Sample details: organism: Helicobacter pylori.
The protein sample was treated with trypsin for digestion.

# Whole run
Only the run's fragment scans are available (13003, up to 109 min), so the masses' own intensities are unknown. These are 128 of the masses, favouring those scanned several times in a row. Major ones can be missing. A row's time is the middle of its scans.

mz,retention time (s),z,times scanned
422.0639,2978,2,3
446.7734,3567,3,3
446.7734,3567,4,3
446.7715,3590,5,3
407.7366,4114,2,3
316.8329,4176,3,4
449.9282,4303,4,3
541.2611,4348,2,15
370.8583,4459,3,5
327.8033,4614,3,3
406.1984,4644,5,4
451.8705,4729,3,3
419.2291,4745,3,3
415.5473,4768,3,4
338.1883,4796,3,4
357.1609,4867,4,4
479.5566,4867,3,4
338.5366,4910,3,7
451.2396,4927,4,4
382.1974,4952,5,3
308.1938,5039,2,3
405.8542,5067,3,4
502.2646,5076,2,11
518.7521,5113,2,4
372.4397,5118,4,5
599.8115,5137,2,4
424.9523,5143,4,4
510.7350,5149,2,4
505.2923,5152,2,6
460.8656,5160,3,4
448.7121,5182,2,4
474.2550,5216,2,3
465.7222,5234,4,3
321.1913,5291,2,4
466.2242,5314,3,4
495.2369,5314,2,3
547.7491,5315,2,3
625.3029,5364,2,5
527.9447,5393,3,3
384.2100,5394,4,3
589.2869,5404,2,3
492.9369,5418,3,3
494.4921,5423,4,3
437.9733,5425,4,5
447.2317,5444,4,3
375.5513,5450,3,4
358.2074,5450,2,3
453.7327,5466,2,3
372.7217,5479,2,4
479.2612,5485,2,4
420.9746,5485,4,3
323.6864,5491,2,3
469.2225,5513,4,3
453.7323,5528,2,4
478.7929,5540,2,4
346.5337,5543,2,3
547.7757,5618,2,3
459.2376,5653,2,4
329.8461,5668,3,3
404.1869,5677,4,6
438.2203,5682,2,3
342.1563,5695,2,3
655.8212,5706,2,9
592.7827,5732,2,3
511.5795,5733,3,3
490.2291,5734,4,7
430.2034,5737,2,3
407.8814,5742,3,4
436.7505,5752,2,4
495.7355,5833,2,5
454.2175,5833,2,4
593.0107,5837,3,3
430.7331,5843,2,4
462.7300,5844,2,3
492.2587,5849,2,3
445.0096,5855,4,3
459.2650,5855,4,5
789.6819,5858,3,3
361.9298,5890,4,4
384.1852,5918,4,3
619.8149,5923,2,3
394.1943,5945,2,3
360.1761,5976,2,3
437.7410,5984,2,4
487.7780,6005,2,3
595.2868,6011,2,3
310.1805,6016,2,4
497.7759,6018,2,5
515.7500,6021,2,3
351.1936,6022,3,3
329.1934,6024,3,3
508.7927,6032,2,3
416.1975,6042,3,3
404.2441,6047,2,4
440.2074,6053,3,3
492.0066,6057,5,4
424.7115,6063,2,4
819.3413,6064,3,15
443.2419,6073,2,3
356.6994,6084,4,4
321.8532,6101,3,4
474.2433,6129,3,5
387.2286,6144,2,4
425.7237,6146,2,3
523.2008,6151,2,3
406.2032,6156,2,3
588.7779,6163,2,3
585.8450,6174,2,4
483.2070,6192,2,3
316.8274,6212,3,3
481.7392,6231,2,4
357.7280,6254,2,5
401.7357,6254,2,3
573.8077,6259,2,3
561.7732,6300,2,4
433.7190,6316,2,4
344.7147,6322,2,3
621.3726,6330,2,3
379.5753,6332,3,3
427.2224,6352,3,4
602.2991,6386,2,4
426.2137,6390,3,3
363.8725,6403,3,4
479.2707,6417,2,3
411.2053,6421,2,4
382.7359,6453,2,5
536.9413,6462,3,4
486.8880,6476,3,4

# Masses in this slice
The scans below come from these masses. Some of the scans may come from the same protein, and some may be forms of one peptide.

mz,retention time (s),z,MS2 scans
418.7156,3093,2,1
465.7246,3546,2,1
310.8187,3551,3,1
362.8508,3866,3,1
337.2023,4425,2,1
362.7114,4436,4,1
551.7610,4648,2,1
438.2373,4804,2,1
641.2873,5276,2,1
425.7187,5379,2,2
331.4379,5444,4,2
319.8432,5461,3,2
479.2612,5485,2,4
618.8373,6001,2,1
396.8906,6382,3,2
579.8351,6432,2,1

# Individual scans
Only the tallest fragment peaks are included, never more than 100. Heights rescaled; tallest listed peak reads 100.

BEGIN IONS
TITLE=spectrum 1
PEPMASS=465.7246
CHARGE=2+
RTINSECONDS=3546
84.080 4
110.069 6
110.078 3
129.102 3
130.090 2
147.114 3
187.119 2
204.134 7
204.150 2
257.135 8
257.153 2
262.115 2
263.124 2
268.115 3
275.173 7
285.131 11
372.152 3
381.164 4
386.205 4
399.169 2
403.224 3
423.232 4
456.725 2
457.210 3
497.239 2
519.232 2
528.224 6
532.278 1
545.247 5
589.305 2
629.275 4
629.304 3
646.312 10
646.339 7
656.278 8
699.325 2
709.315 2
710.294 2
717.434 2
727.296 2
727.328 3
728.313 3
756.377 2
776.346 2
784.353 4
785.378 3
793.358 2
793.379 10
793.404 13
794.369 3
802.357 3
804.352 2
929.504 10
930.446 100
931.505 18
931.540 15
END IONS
Peak annotations: 930.446 -> prec | 285.131 -> b2 | 793.379 -> y7 | 646.312 -> y6 | 656.278 -> b5 | 257.135 -> a2 | 204.134 -> y2 | 275.173 -> y3 | 528.224 -> b4 | 110.069 -> imm(H) | 386.205 -> y4-NH3 | 381.164 -> b3-H2O | 84.080 -> imm(K-NH3) | 129.102 -> y1-H2O | 147.114 -> y1 | 727.328 -> b6 | 457.210 -> prec-NH3²⁺ | 372.152 -> internal-NEQ | 403.224 -> y4 | 710.294 -> b6-NH3 | 456.725 -> prec-H2O²⁺ | 709.315 -> b6-H2O | 776.346 -> y7-NH3 | 532.278 -> y5
Top hit: HFNEQAGK 99%

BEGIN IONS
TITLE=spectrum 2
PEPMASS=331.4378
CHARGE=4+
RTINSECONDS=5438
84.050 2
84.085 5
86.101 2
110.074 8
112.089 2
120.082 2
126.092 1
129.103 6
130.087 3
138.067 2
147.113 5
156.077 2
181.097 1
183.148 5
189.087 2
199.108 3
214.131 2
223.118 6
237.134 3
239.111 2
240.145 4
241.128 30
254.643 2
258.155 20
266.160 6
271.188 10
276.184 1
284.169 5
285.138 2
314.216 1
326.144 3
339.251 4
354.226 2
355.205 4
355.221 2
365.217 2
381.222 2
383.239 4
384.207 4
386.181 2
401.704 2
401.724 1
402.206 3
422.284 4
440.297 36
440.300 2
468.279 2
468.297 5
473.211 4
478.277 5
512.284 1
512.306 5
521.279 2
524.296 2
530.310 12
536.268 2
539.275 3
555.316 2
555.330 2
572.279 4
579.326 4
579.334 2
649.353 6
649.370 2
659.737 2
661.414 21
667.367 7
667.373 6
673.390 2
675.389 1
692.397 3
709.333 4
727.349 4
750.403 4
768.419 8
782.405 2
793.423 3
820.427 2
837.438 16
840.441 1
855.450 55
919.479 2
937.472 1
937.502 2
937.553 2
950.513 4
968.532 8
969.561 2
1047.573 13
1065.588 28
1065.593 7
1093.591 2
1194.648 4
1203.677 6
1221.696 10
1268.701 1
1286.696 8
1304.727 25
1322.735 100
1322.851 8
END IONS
Peak annotations: 1322.735 -> prec | 855.450 -> y7 | 440.297 -> a4 | 241.128 -> b2-NH3 | 1065.588 -> y9 | 258.155 -> b2 | 837.438 -> y7-H2O | 1047.573 -> y9-H2O | 530.310 -> y4 | 1221.696 -> y10 | 110.074 -> imm(H) | 768.419 -> y6 | 968.532 -> y8 | 667.367 -> y5 | 1203.677 -> y10-H2O | 266.160 -> y2-H2O | 129.103 -> y1-H2O | 468.297 -> b4 | 147.113 -> y1 | 284.169 -> y2 | 383.239 -> y3 | 240.145 -> b2-H2O | 355.205 -> b3 | 473.211 -> internal-STHF | 750.403 -> y6-H2O | 950.513 -> y8-H2O | 326.144 -> internal-STH | 237.134 -> internal-VH | 130.087 -> y1-NH3 | 793.423 -> b7 | 555.330 -> b5 | 524.296 -> y9-H2O²⁺ | 120.082 -> imm(F) | 386.181 -> internal-THF | 189.087 -> internal-ST
Top hit: TRPLSTHFVHK 75%

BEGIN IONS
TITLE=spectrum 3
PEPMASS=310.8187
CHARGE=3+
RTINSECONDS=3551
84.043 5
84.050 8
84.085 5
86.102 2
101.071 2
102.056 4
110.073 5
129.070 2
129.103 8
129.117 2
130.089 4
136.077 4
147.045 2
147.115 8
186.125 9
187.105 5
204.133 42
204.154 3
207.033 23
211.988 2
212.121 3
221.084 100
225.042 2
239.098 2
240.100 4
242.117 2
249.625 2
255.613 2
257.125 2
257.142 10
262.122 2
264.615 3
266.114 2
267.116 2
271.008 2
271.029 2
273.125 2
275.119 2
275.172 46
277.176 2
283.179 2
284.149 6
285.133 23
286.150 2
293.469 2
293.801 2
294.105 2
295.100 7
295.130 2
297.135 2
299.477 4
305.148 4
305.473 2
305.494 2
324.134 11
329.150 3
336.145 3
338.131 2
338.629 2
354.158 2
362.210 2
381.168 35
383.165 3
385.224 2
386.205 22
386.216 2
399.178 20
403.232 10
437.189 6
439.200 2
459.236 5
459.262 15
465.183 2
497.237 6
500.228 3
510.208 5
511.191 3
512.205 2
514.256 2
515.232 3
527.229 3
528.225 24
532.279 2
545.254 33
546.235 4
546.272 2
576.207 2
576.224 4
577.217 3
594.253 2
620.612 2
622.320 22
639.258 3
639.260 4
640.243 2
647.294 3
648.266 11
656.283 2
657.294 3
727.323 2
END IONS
Same neutral mass as scan 1, at another charge and at about the same time. The peaks in common include that scan's b4, b5, b6, y1, y2, y3, y4 and y5.
Peak annotations: 275.172 -> y3 | 204.133 -> y2 | 381.168 -> b3-H2O | 528.225 -> b4 | 285.133 -> b2 | 386.205 -> y4-NH3 | 399.178 -> b3 | 403.232 -> y4 | 257.142 -> a2 | 186.125 -> y2-H2O | 147.115 -> y1 | 129.103 -> y1-H2O | 510.208 -> b4-H2O | 110.073 -> imm(H) | 187.105 -> y2-NH3 | 102.056 -> imm(E) | 305.148 -> prec-NH3³⁺ | 130.089 -> y1-NH3 | 500.228 -> a4 | 639.258 -> b5-NH3 | 329.150 -> internal-EQA | 511.191 -> b4-NH3 | 264.615 -> b4²⁺ | 514.256 -> y5-H2O | 255.613 -> b4-H2O²⁺ | 385.224 -> y4-H2O | 532.279 -> y5 | 656.283 -> b5 | 101.071 -> imm(Q) | 257.125 -> internal-QAG | 727.323 -> b6
Top hit: HFNEQAGK 99%

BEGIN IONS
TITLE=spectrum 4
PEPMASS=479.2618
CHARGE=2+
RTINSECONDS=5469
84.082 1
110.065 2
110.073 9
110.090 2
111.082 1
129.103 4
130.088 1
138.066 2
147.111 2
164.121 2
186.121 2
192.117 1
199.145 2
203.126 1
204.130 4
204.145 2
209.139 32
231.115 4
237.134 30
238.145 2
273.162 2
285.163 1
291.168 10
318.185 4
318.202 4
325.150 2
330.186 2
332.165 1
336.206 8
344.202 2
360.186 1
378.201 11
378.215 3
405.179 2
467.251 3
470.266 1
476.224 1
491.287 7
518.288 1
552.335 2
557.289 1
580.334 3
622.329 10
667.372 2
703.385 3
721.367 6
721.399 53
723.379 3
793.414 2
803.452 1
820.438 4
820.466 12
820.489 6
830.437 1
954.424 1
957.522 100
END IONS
Peak annotations: 957.522 -> prec | 721.399 -> y7 | 209.139 -> a2 | 237.134 -> b2 | 820.466 -> y8 | 378.201 -> y4 | 622.329 -> y6 | 291.168 -> y3 | 110.073 -> imm(H) | 336.206 -> b3 | 491.287 -> y5 | 129.103 -> y1-H2O | 204.130 -> y2 | 467.251 -> b4 | 703.385 -> y7-H2O | 580.334 -> b5 | 344.202 -> internal-VMI | 552.335 -> a5 | 147.111 -> y1 | 199.145 -> internal-VV | 330.186 -> internal-VVM | 793.414 -> b8-H2O | 273.162 -> y3-H2O | 667.372 -> b6 | 84.082 -> imm(K-NH3) | 130.088 -> y1-NH3 | 470.266 -> prec-H2O²⁺ | 332.165 -> internal-MIS | 360.186 -> y4-H2O | 803.452 -> y8-NH3
Top hit: HVVMISSGK 99%

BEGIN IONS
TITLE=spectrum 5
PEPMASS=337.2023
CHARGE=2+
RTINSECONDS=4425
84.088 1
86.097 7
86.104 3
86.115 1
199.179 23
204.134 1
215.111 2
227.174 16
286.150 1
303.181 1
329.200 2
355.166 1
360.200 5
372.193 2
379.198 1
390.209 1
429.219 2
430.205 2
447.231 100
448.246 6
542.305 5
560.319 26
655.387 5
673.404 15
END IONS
Peak annotations: 447.231 -> y5 | 560.319 -> y6 | 199.179 -> a2 | 227.174 -> b2 | 673.404 -> prec | 86.097 -> imm(L/I) | 542.305 -> y6-H2O | 360.200 -> y4 | 429.219 -> y5-H2O | 215.111 -> y2-NH3 | 430.205 -> y5-NH3 | 286.150 -> y3-NH3 | 303.181 -> y3
Top hit: ILSGARG 99%

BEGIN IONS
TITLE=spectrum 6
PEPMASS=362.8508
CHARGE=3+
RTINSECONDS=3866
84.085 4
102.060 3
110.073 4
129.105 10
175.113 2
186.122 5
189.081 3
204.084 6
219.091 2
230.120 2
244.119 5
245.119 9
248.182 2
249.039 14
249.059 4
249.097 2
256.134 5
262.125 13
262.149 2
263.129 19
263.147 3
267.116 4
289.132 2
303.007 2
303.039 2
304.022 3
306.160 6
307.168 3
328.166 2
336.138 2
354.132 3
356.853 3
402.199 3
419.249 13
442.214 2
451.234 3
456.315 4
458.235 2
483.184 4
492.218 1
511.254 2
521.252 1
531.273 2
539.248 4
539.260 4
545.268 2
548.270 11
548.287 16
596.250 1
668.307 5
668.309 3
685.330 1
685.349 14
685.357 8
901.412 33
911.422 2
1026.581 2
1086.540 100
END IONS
Peak annotations: 1086.540 -> prec | 901.412 -> y7 | 548.287 -> y4 | 685.349 -> y5 | 419.249 -> y3 | 306.160 -> y2 | 186.122 -> b2 | 668.307 -> b6 | 256.134 -> b3-NH3 | 110.073 -> imm(H) | 539.260 -> b5 | 483.184 -> internal-SEHE | 402.199 -> b4 | 356.853 -> prec-H2O³⁺ | 668.309 -> y5-NH3 | 442.214 -> y7-H2O²⁺ | 289.132 -> y2-NH3 | 521.252 -> b5-H2O
Top hit: GKSEHEIMR 95%

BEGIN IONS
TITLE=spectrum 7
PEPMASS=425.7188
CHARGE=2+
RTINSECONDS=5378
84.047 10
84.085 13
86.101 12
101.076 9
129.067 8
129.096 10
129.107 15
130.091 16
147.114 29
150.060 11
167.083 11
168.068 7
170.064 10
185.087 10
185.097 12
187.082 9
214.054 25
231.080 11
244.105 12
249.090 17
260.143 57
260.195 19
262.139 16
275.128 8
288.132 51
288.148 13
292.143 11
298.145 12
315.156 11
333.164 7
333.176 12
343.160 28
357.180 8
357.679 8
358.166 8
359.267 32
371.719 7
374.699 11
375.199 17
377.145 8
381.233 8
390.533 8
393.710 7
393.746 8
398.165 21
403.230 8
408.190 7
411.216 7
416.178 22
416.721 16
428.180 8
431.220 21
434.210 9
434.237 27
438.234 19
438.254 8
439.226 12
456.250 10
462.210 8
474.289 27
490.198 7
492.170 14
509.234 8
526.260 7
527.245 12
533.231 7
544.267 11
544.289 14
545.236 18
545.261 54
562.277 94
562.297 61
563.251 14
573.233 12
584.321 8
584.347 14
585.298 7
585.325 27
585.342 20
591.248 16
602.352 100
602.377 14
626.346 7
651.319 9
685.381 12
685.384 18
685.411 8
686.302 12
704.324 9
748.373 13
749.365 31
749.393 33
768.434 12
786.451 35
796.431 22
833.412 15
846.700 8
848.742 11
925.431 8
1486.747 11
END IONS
Peak annotations: 602.352 -> y5 | 749.393 -> y6 | 359.267 -> y3 | 147.114 -> y1 | 343.160 -> internal-QDV | 474.289 -> y4 | 585.325 -> y5-NH3 | 260.195 -> y2 | 685.384 -> y6-CH4SO | 249.090 -> b2 | 375.199 -> y6²⁺ | 416.721 -> prec-H2O²⁺ | 591.248 -> b5 | 492.170 -> b4 | 584.347 -> y5-H2O | 563.251 -> a5 | 527.245 -> b5-CH4SO | 573.233 -> b5-H2O | 231.080 -> b2-H2O | 704.324 -> b6 | 377.145 -> b3 | 428.180 -> b4-CH4SO | 490.198 -> internal-M(ox)QDV
Top hit: TM(ox)QDVLK 99%

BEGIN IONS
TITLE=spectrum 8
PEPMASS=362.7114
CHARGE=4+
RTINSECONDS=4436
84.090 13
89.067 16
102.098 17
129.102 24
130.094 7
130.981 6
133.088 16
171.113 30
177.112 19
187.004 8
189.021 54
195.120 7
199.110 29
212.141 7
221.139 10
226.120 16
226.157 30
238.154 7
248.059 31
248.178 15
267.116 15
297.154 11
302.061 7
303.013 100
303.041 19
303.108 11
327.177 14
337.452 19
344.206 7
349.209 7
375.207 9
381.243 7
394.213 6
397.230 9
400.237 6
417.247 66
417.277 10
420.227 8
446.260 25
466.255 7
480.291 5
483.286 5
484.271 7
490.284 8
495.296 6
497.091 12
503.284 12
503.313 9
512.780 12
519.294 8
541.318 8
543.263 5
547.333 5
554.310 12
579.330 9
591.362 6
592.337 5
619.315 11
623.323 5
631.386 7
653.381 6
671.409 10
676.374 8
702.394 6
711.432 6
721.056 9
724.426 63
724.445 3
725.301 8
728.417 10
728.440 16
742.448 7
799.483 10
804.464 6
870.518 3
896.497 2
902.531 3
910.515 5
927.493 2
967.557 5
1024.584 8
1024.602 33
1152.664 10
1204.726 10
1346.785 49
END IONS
Peak annotations: 417.247 -> y11³⁺ | 1346.785 -> y12 | 171.113 -> a2 | 199.110 -> b2 | 446.260 -> y4 | 129.102 -> y1-H2O | 337.452 -> y12⁴⁺ | 728.440 -> y6 | 1152.664 -> y10 | 799.483 -> y7 | 579.330 -> internal-PQAPK(cam) | 541.318 -> b10-H2O²⁺ | 1024.584 -> y9 | 631.386 -> y5 | 349.209 -> y3 | 394.213 -> internal-PQAP | 400.237 -> y7²⁺ | 702.394 -> b7-H2O | 592.337 -> b11-NH3²⁺ | 910.515 -> y8-NH3 | 483.286 -> prec³⁺
Top hit: TPPKPQAPK(cam)PTTK 65%

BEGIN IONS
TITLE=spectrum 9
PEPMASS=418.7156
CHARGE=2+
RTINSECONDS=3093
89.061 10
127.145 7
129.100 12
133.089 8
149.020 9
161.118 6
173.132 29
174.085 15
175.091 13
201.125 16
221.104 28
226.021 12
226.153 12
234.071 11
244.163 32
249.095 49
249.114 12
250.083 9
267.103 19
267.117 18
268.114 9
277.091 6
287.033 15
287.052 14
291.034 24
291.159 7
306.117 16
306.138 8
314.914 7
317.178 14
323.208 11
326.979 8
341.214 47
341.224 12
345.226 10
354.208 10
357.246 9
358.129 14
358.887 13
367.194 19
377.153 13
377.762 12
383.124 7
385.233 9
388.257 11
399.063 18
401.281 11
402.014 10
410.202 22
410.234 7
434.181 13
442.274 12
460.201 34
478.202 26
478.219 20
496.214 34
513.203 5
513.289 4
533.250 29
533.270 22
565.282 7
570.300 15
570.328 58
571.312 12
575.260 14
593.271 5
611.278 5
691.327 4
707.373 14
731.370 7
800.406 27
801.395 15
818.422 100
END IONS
Peak annotations: 570.328 -> y6 | 249.095 -> b2-H2O | 341.214 -> y3 | 496.214 -> b5 | 244.163 -> y2 | 478.202 -> b5-H2O | 410.202 -> prec-NH3²⁺ | 306.117 -> b3-H2O | 575.260 -> b6-H2O | 707.373 -> y7 | 377.153 -> b4-H2O | 442.274 -> y4 | 226.153 -> y2-H2O | 323.208 -> y3-H2O | 593.271 -> b6
Top hit: EHGATPPK 98%

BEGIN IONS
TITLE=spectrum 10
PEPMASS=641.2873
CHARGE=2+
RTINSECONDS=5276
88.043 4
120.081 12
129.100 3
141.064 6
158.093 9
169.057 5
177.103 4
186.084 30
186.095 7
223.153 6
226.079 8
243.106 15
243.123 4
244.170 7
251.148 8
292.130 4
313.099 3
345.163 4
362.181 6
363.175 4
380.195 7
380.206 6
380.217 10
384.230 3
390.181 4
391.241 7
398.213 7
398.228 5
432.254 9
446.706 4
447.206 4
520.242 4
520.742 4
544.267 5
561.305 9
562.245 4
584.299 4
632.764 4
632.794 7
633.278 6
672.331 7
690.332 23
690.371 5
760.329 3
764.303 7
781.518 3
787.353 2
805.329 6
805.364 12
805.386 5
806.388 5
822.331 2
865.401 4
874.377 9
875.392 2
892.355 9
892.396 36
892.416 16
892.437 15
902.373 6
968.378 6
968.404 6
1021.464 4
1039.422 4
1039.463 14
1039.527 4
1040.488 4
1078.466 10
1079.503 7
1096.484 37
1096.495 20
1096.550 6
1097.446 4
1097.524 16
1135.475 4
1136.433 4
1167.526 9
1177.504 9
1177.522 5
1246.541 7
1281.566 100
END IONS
Peak annotations: 1281.566 -> prec | 892.396 -> y7 | 186.084 -> b2 | 690.332 -> y5 | 1096.495 -> y9 | 243.106 -> b3 | 1039.463 -> y8 | 805.364 -> y6 | 120.081 -> imm(F) | 1078.466 -> y9-H2O | 432.254 -> y3 | 561.305 -> y4 | 1167.526 -> y10 | 874.377 -> y7-H2O | 158.093 -> a2 | 226.079 -> b3-NH3 | 672.331 -> y5-H2O | 362.181 -> a4 | 544.267 -> y4-NH3 | 1021.464 -> y8-H2O | 1135.475 -> b10 | 390.181 -> b4 | 520.742 -> y8²⁺+i | 292.130 -> internal-GFS | 446.706 -> y7²⁺ | 520.242 -> y8²⁺ | 632.764 -> prec-NH3²⁺ | 129.100 -> y1-H2O | 787.353 -> y6-H2O
Top hit: NAGFSDEEREK 99%

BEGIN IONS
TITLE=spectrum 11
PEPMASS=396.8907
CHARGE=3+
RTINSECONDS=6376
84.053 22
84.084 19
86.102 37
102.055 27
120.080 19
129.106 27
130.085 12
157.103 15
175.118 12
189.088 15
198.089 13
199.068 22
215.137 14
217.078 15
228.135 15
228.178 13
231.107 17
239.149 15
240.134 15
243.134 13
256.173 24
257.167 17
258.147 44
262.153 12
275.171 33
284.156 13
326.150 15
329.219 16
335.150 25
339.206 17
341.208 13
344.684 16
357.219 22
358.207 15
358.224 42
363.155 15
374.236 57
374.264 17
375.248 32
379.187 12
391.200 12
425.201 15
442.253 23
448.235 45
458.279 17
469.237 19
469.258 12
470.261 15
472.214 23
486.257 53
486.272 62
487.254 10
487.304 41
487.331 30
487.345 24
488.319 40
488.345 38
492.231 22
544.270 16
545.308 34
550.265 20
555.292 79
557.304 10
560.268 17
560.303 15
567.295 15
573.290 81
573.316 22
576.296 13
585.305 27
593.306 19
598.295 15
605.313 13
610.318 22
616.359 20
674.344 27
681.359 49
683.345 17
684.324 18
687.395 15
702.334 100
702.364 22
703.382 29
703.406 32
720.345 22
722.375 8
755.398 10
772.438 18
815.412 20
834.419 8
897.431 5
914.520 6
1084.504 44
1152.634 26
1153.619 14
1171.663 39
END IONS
Peak annotations: 702.334 -> b6 | 573.290 -> b5 | 555.292 -> b5-H2O | 486.272 -> b4 | 374.236 -> y3 | 258.147 -> y2-NH3 | 275.171 -> y2 | 703.406 -> y6 | 487.331 -> y4 | 674.344 -> a6 | 102.055 -> imm(E) | 256.173 -> b2 | 357.219 -> b3 | 616.359 -> y5 | 815.412 -> b7 | 120.080 -> b2-NH3²⁺ | 469.237 -> b4-NH3 | 684.324 -> b6-H2O | 339.206 -> b3-H2O | 239.149 -> b2-NH3 | 228.178 -> a2 | 130.085 -> y1-NH3
Top hit: RVTESELVQK 99%

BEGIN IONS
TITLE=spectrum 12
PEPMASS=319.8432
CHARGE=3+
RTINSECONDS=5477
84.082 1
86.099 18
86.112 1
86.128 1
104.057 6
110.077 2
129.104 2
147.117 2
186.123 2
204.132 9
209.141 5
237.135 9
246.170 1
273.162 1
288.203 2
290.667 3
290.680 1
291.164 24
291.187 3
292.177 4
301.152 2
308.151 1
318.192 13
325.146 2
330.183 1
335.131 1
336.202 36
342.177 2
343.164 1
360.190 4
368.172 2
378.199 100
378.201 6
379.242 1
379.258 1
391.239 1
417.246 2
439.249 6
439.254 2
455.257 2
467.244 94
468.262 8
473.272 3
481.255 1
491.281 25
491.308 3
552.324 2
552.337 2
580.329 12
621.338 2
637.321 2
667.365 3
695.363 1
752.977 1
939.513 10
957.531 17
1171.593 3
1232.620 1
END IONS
Same neutral mass as scan 4, at another charge and at about the same time. Shared peaks include that scan's b3, b4, b5, b6, y2, y3, y4 and y5.
Peak annotations: 378.199 -> y4 | 467.244 -> b4 | 336.202 -> b3 | 491.281 -> y5 | 291.164 -> y3 | 318.192 -> b3-H2O | 580.329 -> b5 | 237.135 -> b2 | 204.132 -> y2 | 439.249 -> a4 | 209.141 -> a2 | 360.190 -> y4-H2O | 667.365 -> b6 | 473.272 -> y5-H2O | 290.667 -> b5²⁺ | 186.123 -> y2-H2O | 129.104 -> y1-H2O | 330.183 -> internal-VVM
Top hit: HVVMISSGK 99%

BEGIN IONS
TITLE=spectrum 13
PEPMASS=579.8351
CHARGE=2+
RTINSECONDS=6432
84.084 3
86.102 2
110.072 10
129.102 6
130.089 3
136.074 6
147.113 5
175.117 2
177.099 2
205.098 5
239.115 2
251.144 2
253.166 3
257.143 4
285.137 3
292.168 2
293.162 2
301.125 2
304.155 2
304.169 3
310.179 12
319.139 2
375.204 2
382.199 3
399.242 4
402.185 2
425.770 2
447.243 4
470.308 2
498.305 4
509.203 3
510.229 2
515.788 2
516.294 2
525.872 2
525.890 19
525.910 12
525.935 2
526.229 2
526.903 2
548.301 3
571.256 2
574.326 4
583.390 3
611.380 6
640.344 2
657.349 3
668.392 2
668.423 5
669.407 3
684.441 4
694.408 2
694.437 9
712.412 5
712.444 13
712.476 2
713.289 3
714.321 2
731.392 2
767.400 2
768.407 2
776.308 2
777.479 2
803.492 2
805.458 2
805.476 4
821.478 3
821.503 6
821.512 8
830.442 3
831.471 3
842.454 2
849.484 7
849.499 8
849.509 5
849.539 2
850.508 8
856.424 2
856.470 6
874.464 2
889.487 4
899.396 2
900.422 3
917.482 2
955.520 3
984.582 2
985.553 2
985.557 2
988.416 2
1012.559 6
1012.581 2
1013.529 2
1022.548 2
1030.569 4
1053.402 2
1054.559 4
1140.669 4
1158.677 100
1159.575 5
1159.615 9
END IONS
Peak annotations: 1158.677 -> prec | 712.444 -> b6 | 310.179 -> y2 | 110.072 -> imm(H) | 694.437 -> b6-H2O | 850.508 -> b7+i | 849.499 -> b7 | 821.503 -> a7 | 136.074 -> imm(Y) | 1012.559 -> b8 | 611.380 -> b5 | 129.102 -> y1-H2O | 147.113 -> y1 | 399.242 -> b3 | 447.243 -> y3 | 889.487 -> y7 | 684.441 -> a6 | 498.305 -> b4 | 253.166 -> b2-NH3 | 831.471 -> b7-H2O | 130.089 -> y1-NH3 | 470.308 -> a4 | 292.168 -> y2-H2O
Top hit: LREVITHYK 99%

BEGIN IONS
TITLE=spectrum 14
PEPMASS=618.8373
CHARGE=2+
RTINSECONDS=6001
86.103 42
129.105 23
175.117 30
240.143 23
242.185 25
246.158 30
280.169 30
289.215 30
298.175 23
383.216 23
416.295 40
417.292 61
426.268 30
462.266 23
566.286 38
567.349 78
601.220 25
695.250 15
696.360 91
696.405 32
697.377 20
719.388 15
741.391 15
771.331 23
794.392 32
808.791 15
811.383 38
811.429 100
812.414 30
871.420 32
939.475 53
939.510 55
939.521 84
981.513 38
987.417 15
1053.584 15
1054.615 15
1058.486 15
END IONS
Peak annotations: 939.510 -> y8 | 794.392 -> y7-NH3 | 175.117 -> y1 | 246.158 -> y2 | 280.169 -> b3-H2O | 426.268 -> b4 | 383.216 -> y3 | 298.175 -> b3 | 741.391 -> b7
Top hit: SPLKDEAIHAR 98%

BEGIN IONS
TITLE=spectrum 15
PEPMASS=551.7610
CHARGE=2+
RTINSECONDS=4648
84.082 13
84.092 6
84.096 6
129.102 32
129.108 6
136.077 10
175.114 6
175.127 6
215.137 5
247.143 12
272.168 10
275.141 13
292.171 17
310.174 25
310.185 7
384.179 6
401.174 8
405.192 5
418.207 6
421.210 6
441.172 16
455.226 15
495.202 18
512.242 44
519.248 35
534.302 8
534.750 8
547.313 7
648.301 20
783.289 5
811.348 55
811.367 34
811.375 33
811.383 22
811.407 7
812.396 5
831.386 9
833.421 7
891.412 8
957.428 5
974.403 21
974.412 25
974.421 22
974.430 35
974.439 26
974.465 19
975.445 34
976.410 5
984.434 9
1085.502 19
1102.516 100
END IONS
Peak annotations: 1102.516 -> prec | 519.248 -> y4 | 811.367 -> y6 | 974.421 -> y7 | 648.301 -> y5 | 292.171 -> b2 | 455.226 -> b3 | 275.141 -> b2-NH3 | 84.082 -> imm(K-NH3) | 136.077 -> imm(Y) | 401.174 -> y3-NH3 | 418.207 -> y3
Top hit: KYYETNER 99%

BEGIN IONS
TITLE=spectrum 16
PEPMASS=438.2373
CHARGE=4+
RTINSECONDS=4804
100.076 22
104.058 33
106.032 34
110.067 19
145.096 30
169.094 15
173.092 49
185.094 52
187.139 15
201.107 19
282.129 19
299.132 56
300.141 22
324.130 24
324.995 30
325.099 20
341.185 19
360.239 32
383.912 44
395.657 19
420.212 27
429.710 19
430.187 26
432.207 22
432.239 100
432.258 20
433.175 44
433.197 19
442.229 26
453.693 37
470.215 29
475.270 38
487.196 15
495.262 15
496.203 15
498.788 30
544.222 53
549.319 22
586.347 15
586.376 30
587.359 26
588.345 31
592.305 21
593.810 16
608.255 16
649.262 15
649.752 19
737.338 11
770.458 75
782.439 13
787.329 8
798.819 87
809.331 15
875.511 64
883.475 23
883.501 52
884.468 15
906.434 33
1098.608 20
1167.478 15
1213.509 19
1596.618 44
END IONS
Peak annotations: nothing assigned
Top hit: no confident match

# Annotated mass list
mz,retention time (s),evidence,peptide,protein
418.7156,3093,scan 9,EHGATPPK,Hydantoinase/oxoprolinase family protein (A0AAW8XF78)
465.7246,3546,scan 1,HFNEQAGK,tpx
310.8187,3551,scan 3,HFNEQAGK,tpx
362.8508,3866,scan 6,GKSEHEIMR,a variant or close relative of gdhA
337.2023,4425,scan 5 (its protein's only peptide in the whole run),ILSGARG,Lipoprotein (A0A2A6Z654) (rests on one peptide)
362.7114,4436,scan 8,TPPKPQAPK(cam)PTTK (uncertain),"mrp, if the peptide is right"
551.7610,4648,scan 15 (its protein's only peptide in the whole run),KYYETNER,tyrS (rests on one peptide)
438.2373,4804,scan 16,unknown,-
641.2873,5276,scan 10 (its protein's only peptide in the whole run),NAGFSDEEREK,Exodeoxyribonuclease III (A0A4Y4UFV8) (rests on one peptide)
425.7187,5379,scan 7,TM(ox)QDVLK,luxS
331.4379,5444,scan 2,TRPLSTHFVHK (uncertain),-
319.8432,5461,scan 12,HVVMISSGK,mrp
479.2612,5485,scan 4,HVVMISSGK,mrp
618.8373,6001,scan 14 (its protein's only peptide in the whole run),SPLKDEAIHAR,a variant or close relative of DNA polymerase III subunit delta (A0AAE5U7C6) (rests on one peptide)
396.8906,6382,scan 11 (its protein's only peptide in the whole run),RVTESELVQK,a variant or close relative of cdh (rests on one peptide)
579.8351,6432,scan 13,LREVITHYK,serS